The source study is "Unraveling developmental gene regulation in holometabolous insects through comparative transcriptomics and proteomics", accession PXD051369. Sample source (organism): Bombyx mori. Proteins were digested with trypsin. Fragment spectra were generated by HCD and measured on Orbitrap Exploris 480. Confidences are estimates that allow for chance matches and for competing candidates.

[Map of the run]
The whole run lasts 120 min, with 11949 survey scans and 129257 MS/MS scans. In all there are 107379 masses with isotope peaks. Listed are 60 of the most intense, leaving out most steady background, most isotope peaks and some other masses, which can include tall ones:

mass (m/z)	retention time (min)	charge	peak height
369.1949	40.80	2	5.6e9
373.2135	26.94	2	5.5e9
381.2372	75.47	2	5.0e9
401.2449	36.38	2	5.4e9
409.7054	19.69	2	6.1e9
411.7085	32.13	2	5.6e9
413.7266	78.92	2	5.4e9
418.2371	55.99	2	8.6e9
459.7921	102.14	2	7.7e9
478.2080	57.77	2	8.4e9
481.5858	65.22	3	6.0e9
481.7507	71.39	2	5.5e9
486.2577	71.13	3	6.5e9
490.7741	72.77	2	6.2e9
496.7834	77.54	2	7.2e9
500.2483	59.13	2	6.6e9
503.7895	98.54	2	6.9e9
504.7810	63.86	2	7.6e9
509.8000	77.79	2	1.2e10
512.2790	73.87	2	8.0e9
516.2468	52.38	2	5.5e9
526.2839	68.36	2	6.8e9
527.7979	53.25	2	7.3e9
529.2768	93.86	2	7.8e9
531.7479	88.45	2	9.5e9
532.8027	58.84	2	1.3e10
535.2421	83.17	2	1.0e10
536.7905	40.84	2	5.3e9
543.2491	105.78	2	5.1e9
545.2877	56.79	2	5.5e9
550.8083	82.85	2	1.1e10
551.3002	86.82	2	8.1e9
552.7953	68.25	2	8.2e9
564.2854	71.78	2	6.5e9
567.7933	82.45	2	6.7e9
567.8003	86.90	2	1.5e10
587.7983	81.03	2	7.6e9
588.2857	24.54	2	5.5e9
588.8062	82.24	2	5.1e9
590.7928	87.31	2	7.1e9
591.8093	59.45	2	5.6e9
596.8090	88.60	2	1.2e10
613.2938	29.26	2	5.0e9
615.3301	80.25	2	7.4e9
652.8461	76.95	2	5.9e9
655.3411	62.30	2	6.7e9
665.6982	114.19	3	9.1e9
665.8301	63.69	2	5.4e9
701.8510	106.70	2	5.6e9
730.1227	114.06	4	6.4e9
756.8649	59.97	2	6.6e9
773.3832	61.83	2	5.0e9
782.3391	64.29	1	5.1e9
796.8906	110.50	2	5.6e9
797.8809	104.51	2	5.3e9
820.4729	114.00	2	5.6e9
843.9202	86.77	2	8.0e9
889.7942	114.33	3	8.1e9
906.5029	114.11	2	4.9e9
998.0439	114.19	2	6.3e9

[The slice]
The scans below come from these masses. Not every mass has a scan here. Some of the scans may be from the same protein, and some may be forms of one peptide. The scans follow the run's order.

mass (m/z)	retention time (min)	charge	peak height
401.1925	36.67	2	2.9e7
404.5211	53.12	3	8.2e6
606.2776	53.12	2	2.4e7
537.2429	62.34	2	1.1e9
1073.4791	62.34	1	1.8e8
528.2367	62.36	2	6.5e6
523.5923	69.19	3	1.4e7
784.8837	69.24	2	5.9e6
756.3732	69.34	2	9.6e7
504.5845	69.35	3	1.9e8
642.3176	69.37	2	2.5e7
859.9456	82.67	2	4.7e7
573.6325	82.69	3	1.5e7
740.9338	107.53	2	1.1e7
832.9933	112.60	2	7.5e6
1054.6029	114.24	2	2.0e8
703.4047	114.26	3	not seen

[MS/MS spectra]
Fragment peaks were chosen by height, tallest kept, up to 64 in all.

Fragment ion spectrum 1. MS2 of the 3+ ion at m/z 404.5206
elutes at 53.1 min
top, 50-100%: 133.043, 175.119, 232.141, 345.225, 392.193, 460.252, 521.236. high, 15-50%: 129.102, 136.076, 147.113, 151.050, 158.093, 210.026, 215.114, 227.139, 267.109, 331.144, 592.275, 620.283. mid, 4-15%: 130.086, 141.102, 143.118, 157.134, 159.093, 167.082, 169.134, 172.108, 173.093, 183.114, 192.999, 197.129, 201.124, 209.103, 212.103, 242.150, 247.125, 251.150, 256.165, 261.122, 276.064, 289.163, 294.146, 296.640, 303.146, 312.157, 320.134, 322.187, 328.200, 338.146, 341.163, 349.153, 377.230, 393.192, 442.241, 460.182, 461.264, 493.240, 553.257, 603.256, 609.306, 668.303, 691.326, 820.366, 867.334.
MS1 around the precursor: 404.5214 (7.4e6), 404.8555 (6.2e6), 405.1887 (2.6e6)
Fragment annotation: y1 = 175.12 | y2 = 232.14 | y3 = 345.23 | y4 = 460.25 | y5 = 620.28 | y6 = 691.33 | y7 = 820.37 | b3 = 392.19 | b4 = 521.24 | b4^2 = 261.12 | b5 = 592.28 | b5^2 = 296.64 | b7 = 867.33 | y1-17 = 158.09 | y2-17 = 215.11 | y3-17 = 328.20 | y4-18 = 442.24 | y5-17 = 603.26 | a2 = 227.14 | a4 = 493.24 | int(LH) = 251.15 | int(HE) = 267.11 | int(C(cam)D) = 276.06 | int(HEA-18) = 320.13 | int(HEA) = 338.15 | imm. C(cam) = 133.04
Leading candidate: (+26)-DLHEAC(cam)DLGR [0.85]
Protein: Apolipophorin protein (I, G1UIS8)

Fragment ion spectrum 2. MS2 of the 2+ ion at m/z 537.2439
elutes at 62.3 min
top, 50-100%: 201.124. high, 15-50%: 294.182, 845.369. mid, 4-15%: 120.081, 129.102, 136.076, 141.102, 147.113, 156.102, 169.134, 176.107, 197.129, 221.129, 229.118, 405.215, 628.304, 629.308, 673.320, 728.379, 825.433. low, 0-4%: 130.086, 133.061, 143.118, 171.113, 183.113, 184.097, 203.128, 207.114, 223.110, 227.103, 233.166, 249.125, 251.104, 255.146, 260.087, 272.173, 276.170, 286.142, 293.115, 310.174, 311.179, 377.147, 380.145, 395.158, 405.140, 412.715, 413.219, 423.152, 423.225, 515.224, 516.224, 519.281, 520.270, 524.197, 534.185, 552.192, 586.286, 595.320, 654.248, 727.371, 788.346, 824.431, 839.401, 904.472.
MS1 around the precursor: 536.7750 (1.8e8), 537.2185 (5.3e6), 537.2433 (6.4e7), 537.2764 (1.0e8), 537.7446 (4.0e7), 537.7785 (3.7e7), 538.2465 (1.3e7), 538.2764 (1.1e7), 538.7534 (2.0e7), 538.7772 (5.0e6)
Fragment annotation: y1 = 147.11 | y2 = 294.18 | y3 = 423.23 | y4 = 586.29 | y5 = 673.32 | y6 = 788.35 | y7 = 845.37 | b2 = 229.12 | b3 = 286.14 | y1-18 = 129.10 | y1-17 = 130.09 | y2-18 = 276.17 | y3-18 = 405.22 | a2 = 201.12 | int(IG-28) = 143.12 | int(IG) = 171.11 | int(SY-28) = 223.11 | int(SY) = 251.10 | int(GDS) = 260.09 | int(YE) = 293.12 | int(SYE) = 380.15 | int(GDSY) = 423.15 | imm. F = 120.08 | imm. Y = 136.08
Leading candidate: DIGDSYEFK [0.99]
Protein: Apolipophorin protein (I, G1UIS8)

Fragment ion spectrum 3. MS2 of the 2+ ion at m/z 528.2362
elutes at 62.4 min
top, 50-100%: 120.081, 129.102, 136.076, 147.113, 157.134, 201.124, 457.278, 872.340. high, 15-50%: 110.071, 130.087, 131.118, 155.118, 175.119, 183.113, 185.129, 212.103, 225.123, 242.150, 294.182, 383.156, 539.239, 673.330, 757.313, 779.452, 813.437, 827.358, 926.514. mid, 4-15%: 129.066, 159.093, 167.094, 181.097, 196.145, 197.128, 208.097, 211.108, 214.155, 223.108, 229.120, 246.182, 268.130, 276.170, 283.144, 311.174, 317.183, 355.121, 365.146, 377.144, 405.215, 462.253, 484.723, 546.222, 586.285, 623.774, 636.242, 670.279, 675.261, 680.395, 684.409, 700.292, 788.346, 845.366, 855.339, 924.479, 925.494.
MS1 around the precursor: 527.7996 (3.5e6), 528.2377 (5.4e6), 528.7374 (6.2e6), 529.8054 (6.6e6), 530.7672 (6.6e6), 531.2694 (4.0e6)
Against scan 2, this peptide measures about 18.02 Da lighter. The peaks in common include that scan's y1, y2, y4, y6 and y7. Moved by the same mass: scan 2's b2 to 211.11, b3 to 268.13.
Fragment annotation: y1 = 147.11 | y2 = 294.18 | y4 = 586.29 | y6 = 788.35 | y7 = 845.37 | b2 = 211.11 | b3 = 268.13 | b4 = 383.16 | y1-18 = 129.10 | y1-17 = 130.09 | y2-18 = 276.17 | y3-18 = 405.22 | y7-18 = 827.36 | b4-18 = 365.15 | a2 = 183.11 | imm. F = 120.08 | imm. Y = 136.08
Leading candidate: D(-h2o)IGDSYEFK [0.85]
Protein: Apolipophorin protein (I, G1UIS8)

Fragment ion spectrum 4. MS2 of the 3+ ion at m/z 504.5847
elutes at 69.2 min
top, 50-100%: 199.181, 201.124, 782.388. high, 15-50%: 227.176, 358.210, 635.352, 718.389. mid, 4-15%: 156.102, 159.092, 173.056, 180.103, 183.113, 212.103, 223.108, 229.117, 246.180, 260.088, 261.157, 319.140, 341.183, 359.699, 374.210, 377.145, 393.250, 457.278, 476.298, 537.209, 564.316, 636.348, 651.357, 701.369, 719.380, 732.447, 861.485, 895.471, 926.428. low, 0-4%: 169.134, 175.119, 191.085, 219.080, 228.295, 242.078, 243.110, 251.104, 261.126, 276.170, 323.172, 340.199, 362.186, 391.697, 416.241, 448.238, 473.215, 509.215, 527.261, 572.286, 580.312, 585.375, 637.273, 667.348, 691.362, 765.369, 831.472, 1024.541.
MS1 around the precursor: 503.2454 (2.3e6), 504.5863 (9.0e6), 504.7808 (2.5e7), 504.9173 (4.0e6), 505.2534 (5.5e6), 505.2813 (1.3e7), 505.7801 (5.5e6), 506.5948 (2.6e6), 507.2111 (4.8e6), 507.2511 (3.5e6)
Relative to scan 2, the neutral mass is about 438.26 Da heavier. Recurring here: that scan's b2. Shifted by that mass: that scan's y1 to 585.38 (y5 here), y2 to 732.45 (y6 here), y3 to 861.49 (y7 here), y4 to 1024.54 (y8 here).
Fragment annotation: y2 = 261.16 | y3 = 358.21 | y4 = 457.28 | y5 = 585.38 | y6 = 732.45 | y7 = 861.49 | y8 = 1024.54 | b2 = 229.12 | y3-18 = 340.20 | y3-17 = 341.18 | a2 = 201.12 | int(GDS-18) = 242.08 | int(GDS) = 260.09
Leading candidate: DIGDSYEFKVPNK [0.99]
Protein: Apolipophorin protein (I, G1UIS8)

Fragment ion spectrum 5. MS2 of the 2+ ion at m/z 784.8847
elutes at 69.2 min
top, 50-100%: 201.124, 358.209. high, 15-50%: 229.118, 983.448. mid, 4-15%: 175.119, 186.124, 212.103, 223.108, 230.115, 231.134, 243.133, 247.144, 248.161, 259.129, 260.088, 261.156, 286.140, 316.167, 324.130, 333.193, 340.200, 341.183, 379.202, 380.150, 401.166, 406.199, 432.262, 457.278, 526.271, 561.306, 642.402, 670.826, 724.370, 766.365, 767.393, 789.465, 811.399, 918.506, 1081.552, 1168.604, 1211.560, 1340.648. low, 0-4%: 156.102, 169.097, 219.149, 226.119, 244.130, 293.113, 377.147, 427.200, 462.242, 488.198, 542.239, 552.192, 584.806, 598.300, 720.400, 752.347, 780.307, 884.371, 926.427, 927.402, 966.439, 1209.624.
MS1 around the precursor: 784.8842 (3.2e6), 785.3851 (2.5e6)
Against scan 4, this peptide measures about 57.02 Da heavier. The peaks in common include that scan's b2, y2, y3 and y4. Shifted by that mass: that scan's y5 to 642.40, y6 to 789.47, y7 to 918.51.
Fragment annotation: y2 = 261.16 | y3 = 358.21 | y4 = 457.28 | y5 = 642.40 | y6 = 789.47 | y7 = 918.51 | y9 = 1168.60 | y9^2 = 584.81 | y11 = 1340.65 | y11^2 = 670.83 | b2 = 229.12 | b3 = 286.14 | b4 = 401.17 | b5 = 488.20 | b7 = 780.31 | b10 = 1211.56 | y2-17 = 244.13 | y3-18 = 340.20 | y3-17 = 341.18 | a2 = 201.12 | int(PN) = 212.10 | int(GDS) = 260.09 | int(YE) = 293.11 | int(FK(cam)) = 333.19 | int(FK(cam)V) = 432.26 | int(EFK(cam)V) = 561.31
Leading candidate: DIGDSYEFK(cam)VPNK [0.90]
Protein: Apolipophorin protein (I, G1UIS8)

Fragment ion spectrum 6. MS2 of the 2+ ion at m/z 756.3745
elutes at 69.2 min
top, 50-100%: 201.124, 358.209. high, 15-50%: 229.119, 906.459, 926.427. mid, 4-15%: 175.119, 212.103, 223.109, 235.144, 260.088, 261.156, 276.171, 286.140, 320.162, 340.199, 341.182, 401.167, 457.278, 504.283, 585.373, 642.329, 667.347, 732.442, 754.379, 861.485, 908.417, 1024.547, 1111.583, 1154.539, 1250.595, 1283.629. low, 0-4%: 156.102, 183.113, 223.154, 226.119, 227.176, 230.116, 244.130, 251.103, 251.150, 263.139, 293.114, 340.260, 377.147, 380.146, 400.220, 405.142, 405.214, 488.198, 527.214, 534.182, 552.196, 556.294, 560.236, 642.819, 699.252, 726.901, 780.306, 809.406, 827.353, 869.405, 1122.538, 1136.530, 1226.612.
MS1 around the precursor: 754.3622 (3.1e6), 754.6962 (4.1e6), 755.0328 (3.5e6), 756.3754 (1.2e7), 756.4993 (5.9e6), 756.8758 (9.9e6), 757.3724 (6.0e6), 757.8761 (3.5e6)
Same neutral mass as scan 4, at another charge and at about the same time. Shared peaks include that scan's b2, y2, y3, y4, y5, y6, y7 and y8.
Fragment annotation: y2 = 261.16 | y3 = 358.21 | y4 = 457.28 | y5 = 585.37 | y6 = 732.44 | y7 = 861.49 | y8 = 1024.55 | y9 = 1111.58 | y9^2 = 556.29 | y10 = 1226.61 | y11 = 1283.63 | b2 = 229.12 | b3 = 286.14 | b4 = 401.17 | b5 = 488.20 | b7 = 780.31 | b10 = 1154.54 | y2-17 = 244.13 | y3-18 = 340.20 | y3-17 = 341.18 | b10-18 = 1136.53 | a2 = 201.12 | int(PN) = 212.10 | int(SY-28) = 223.11 | int(SY) = 251.10 | int(GDS) = 260.09 | int(FK) = 276.17 | int(YE) = 293.11 | int(SYE) = 380.15 | int(EFK) = 405.21 | int(EFKV) = 504.28 | int(SYEF) = 527.21
Leading candidate: DIGDSYEFKVPNK [0.99]
Protein: Apolipophorin protein (I, G1UIS8)
Further peaks fit a co-eluting peptide: VYGASEPPSYDLSK (2+, m/z 756.86): b2 = 263.14 | b3 = 320.16 | y7 = 809.41 | y8 = 906.46 | y10 = 1122.54 | y12 = 1250.60

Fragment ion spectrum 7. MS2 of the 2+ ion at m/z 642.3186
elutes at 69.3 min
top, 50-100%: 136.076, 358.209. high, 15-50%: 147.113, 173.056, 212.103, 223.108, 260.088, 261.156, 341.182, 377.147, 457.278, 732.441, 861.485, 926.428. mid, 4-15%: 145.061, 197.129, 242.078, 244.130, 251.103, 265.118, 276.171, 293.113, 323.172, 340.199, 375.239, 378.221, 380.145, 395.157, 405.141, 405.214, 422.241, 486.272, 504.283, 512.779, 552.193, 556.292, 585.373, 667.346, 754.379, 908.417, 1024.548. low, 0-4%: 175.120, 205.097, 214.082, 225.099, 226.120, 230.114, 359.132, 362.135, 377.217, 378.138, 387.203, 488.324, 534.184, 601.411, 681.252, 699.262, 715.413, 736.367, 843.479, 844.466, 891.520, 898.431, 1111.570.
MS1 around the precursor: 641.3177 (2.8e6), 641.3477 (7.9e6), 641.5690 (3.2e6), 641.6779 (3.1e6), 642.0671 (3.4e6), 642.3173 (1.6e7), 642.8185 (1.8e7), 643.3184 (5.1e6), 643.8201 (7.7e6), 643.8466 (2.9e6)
Compared with scan 4, the neutral mass is about 228.11 Da lighter. The two peak together, so the shorter may have broken off the longer in the ion source. The peaks in common include that scan's y2, y3, y4, y5, y6, y7 and y8.
Fragment annotation: y1 = 147.11 | y2 = 261.16 | y3 = 358.21 | y4 = 457.28 | y5 = 585.37 | y6 = 732.44 | y7 = 861.49 | y8 = 1024.55 | y8^2 = 512.78 | y9 = 1111.57 | y9^2 = 556.29 | b2 = 173.06 | b3 = 260.09 | b5 = 552.19 | b6 = 699.26 | b8 = 926.43 | y2-17 = 244.13 | y3-18 = 340.20 | y3-17 = 341.18 | y6-17 = 715.41 | y7-18 = 843.48 | y7-18^2 = 422.24 | b3-18 = 242.08 | b4-18 = 405.14 | b5-18 = 534.18 | b6-18 = 681.25 | b8-18 = 908.42 | a2 = 145.06 | a8 = 898.43 | int(VP) = 197.13 | int(PN) = 212.10 | int(SY-28) = 223.11 | int(SY) = 251.10 | int(YE-28) = 265.12 | int(FK) = 276.17 | int(YE) = 293.11 | int(SYE-18) = 362.14 | int(FKV) = 375.24 | int(SYE) = 380.15 | int(EFK-18) = 387.20 | int(EFK) = 405.21 | int(EFKV) = 504.28 | imm. Y = 136.08
Leading candidate: GDSYEFKVPNK [0.99]
Protein: Apolipophorin protein (I, G1UIS8)

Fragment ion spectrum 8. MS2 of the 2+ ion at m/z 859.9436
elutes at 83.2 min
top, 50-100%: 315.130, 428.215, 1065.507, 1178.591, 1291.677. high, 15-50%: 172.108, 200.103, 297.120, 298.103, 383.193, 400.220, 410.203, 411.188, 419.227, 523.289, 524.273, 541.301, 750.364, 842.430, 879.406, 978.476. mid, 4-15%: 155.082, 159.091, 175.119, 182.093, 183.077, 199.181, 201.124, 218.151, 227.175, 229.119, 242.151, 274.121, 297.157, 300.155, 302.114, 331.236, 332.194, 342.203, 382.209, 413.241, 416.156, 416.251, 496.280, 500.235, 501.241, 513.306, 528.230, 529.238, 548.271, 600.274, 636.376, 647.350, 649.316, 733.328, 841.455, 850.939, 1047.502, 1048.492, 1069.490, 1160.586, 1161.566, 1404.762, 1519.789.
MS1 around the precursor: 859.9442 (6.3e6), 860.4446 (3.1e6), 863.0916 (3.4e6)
Fragment annotation: y2 = 218.15 | y3 = 332.19 | y4 = 419.23 | y5 = 548.27 | y6 = 649.32 | y7 = 750.36 | y8 = 879.41 | y9 = 978.48 | y10 = 1065.51 | y11 = 1178.59 | y12 = 1291.68 | y13 = 1404.76 | y14 = 1519.79 | b2 = 200.10 | b3 = 315.13 | b4 = 428.22 | b5 = 541.30 | y2-17 = 201.12 | y10-18 = 1047.50 | y11-18 = 1160.59 | y11-17 = 1161.57 | b2-18 = 182.09 | b2-17 = 183.08 | b3-18 = 297.12 | b3-17 = 298.10 | b4-18 = 410.20 | b4-17 = 411.19 | b5-18 = 523.29 | b5-17 = 524.27 | b6-18 = 636.38 | a2 = 172.11 | a4 = 400.22 | a5 = 513.31 | p-18^2 = 850.94 | int(II-28) = 199.18 | int(II) = 227.18 | int(DI) = 229.12 | int(ADI) = 300.16 | int(DII) = 342.20 | int(ADII) = 413.24
Leading candidate: QADIILSVETTESNAK [0.99]
Protein: Apolipophorin protein (I, G1UIS8)

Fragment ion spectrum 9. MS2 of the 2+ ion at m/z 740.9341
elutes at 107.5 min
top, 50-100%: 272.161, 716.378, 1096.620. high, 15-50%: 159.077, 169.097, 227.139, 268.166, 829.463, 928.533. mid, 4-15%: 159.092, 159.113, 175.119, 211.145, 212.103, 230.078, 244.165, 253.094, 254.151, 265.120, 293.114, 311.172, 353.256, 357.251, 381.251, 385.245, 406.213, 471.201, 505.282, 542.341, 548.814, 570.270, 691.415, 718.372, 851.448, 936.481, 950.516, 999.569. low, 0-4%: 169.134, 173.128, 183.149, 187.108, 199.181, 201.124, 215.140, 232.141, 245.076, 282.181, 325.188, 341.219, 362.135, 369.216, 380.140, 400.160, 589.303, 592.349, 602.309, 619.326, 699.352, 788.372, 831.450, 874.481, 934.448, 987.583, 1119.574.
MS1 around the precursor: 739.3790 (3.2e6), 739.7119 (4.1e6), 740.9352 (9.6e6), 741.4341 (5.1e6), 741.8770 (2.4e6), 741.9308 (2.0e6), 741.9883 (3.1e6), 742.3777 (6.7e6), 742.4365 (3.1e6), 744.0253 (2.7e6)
Fragment annotation: y3 = 406.21 | y4 = 505.28 | y5 = 619.33 | y6 = 716.38 | y7 = 829.46 | y8 = 928.53 | y9 = 999.57 | y10 = 1096.62 | y10^2 = 548.81 | b2 = 159.08 | b3 = 272.16 | b4 = 385.25 | y6-17 = 699.35 | b3-18 = 254.15 | a3 = 244.17 | a4 = 357.25 | int(PA) = 169.10 | int(LP-28) = 183.15 | int(LP) = 211.15 | int(PN) = 212.10 | int(PAV) = 268.17 | int(LPA) = 282.18 | int(PNV) = 311.17 | int(LPN) = 325.19 | int(GLLP) = 381.25 | int(PNVC(cam)) = 471.20 | int(PNVC(cam)V) = 570.27 | int(PAVLPN) = 592.35
Leading candidate: TGLLPAVLPNVC(cam)VK [0.99]
Protein: Apolipophorin protein (I, G1UIS8)

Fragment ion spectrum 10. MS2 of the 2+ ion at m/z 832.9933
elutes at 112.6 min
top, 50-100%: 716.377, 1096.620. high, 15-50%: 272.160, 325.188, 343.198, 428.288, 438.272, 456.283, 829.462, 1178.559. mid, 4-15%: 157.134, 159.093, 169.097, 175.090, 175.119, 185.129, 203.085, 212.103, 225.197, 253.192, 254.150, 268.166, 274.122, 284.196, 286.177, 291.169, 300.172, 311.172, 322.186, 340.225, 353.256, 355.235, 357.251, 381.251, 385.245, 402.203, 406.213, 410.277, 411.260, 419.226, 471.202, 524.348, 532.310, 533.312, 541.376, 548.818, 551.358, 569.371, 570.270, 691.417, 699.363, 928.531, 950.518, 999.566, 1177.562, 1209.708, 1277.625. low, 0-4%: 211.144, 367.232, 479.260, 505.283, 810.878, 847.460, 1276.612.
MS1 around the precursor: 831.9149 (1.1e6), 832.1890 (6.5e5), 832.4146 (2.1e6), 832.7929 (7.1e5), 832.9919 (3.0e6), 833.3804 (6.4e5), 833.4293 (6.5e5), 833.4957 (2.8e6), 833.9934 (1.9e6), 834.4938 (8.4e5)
Compared with scan 9, this peptide measures about 184.12 Da heavier. The peaks in common include scan 9's y3, y4, y6, y7, y8, y9, y10 and y10^2. Shifted by that mass: that scan's b2 to 343.20 (b4 here), b3 to 456.28 (b5 here), b4 to 569.37 (b6 here).
Fragment annotation: y3 = 406.21 | y4 = 505.28 | y6 = 716.38 | y7 = 829.46 | y8 = 928.53 | y9 = 999.57 | y10 = 1096.62 | y10^2 = 548.82 | y11 = 1209.71 | b2 = 185.13 | b3 = 286.18 | b4 = 343.20 | b5 = 456.28 | b6 = 569.37 | b3-18 = 268.17 | b4-18 = 325.19 | b5-18 = 438.27 | b6-18 = 551.36 | a2 = 157.13 | a5 = 428.29 | a6 = 541.38 | int(PA) = 169.10 | int(LP) = 211.14 | int(PN) = 212.10 | int(LTG-18) = 254.15 | int(LTG) = 272.16 | int(GLL) = 284.20 | int(PNV) = 311.17 | int(GLLP) = 381.25 | int(LTGL) = 385.25 | int(PNVC(cam)) = 471.20 | int(PNVC(cam)V) = 570.27
Leading candidate: ALTGLLPAVLPNVC(cam)VK [0.99]
Protein: Apolipophorin protein (I, G1UIS8)

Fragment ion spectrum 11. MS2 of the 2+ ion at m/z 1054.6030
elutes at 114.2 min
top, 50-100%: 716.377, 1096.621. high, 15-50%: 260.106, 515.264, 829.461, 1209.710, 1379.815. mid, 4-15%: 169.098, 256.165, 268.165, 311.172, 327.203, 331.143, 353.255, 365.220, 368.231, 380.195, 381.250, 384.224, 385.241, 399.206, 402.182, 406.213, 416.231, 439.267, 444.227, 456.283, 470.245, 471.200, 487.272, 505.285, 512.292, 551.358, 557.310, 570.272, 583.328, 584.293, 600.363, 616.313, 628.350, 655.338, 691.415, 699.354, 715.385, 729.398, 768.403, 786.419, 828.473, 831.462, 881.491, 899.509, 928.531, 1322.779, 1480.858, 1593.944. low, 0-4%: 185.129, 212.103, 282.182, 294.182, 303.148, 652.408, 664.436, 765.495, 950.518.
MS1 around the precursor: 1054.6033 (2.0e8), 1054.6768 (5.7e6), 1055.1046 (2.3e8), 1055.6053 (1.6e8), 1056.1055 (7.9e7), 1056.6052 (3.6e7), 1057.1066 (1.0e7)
Relative to scan 10, this peptide measures about 443.22 Da heavier. Recurring here: scan 10's y3, y4, y6, y7, y8, y10 and y11. Moved by the same mass: that scan's b2 to 628.35 (b7 here), b3 to 729.40 (b8 here), b4 to 786.42 (b9 here), b5 to 899.51 (b10 here).
Fragment annotation: y3 = 406.21 | y4 = 505.29 | y6 = 716.38 | y7 = 829.46 | y8 = 928.53 | y10 = 1096.62 | y11 = 1209.71 | y12 = 1322.78 | y13 = 1379.82 | y14 = 1480.86 | y15 = 1593.94 | b3 = 260.11 | b4 = 331.14 | b5 = 444.23 | b6 = 515.26 | b7 = 628.35 | b8 = 729.40 | b9 = 786.42 | b10 = 899.51 | y4-18 = 487.27 | y6-17 = 699.35 | b9-18 = 768.40 | b10-18 = 881.49 | a4 = 303.15 | a5 = 416.23 | int(PA) = 169.10 | int(AL) = 185.13 | int(PN) = 212.10 | int(AAL) = 256.17 | int(PAV) = 268.17 | int(LPA) = 282.18 | int(PNV) = 311.17 | int(AALA) = 327.20 | int(GLLP) = 381.25 | int(PNVC(cam)) = 471.20 | int(PNVC(cam)V) = 570.27
Leading candidate: GMAALALTGLLPAVLPNVC(cam)VK [0.99]
Protein: Apolipophorin protein (I, G1UIS8)

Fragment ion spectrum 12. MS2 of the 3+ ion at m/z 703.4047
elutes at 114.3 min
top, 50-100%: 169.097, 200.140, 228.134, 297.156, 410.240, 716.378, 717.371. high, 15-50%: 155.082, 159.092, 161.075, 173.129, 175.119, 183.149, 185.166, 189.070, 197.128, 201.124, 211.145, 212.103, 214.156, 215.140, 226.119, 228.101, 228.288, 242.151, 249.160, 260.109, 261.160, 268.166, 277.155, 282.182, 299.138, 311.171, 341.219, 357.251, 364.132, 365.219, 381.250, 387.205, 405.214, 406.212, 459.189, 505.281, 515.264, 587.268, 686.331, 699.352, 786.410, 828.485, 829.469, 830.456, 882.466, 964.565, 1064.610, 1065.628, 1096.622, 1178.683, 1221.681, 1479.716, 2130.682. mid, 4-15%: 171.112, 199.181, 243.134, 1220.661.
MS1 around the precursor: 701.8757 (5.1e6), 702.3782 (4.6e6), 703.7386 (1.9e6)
The same neutral mass as scan 11, in a different charge state and at about the same time. The peaks in common include scan 11's b3, b6, b9, y3, y4, y6, y7 and y10.
Fragment annotation: y3 = 406.21 | y4 = 505.28 | y6 = 716.38 | y7 = 829.47 | y10 = 1096.62 | b2 = 189.07 | b3 = 260.11 | b6 = 515.26 | b9 = 786.41 | y6-17 = 699.35 | a2 = 161.08
Leading candidate: GMAALALTGLLPAVLPNVC(cam)VK [0.90]
Protein: Apolipophorin protein (I, G1UIS8)

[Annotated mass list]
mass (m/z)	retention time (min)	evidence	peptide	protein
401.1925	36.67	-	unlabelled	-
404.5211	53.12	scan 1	(+26)-DLHEAC(cam)DLGR	I
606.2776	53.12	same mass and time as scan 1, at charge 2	(+26)-DLHEAC(cam)DLGR	I
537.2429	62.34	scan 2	DIGDSYEFK	I
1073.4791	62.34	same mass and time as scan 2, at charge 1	DIGDSYEFK	I
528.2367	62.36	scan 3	D(-h2o)IGDSYEFK	I
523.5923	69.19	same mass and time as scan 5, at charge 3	DIGDSYEFK(cam)VPNK	I
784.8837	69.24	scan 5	DIGDSYEFK(cam)VPNK	I
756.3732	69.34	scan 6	DIGDSYEFKVPNK	I
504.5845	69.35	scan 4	DIGDSYEFKVPNK	I
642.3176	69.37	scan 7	GDSYEFKVPNK	I
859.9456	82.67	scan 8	QADIILSVETTESNAK	I
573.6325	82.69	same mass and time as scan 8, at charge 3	QADIILSVETTESNAK	I
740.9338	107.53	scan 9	TGLLPAVLPNVC(cam)VK	I
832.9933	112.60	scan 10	ALTGLLPAVLPNVC(cam)VK	I
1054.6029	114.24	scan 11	GMAALALTGLLPAVLPNVC(cam)VK	I
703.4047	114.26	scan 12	GMAALALTGLLPAVLPNVC(cam)VK	I

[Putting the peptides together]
- Scans 1, 2, 3, 4, 5, 6, 7, 8, 9, 10, 11 and 12: 8 peptides of Apolipophorin protein (I, G1UIS8). These scans cover residues 2969-2999 and 3008-3036 of its 3317 residues.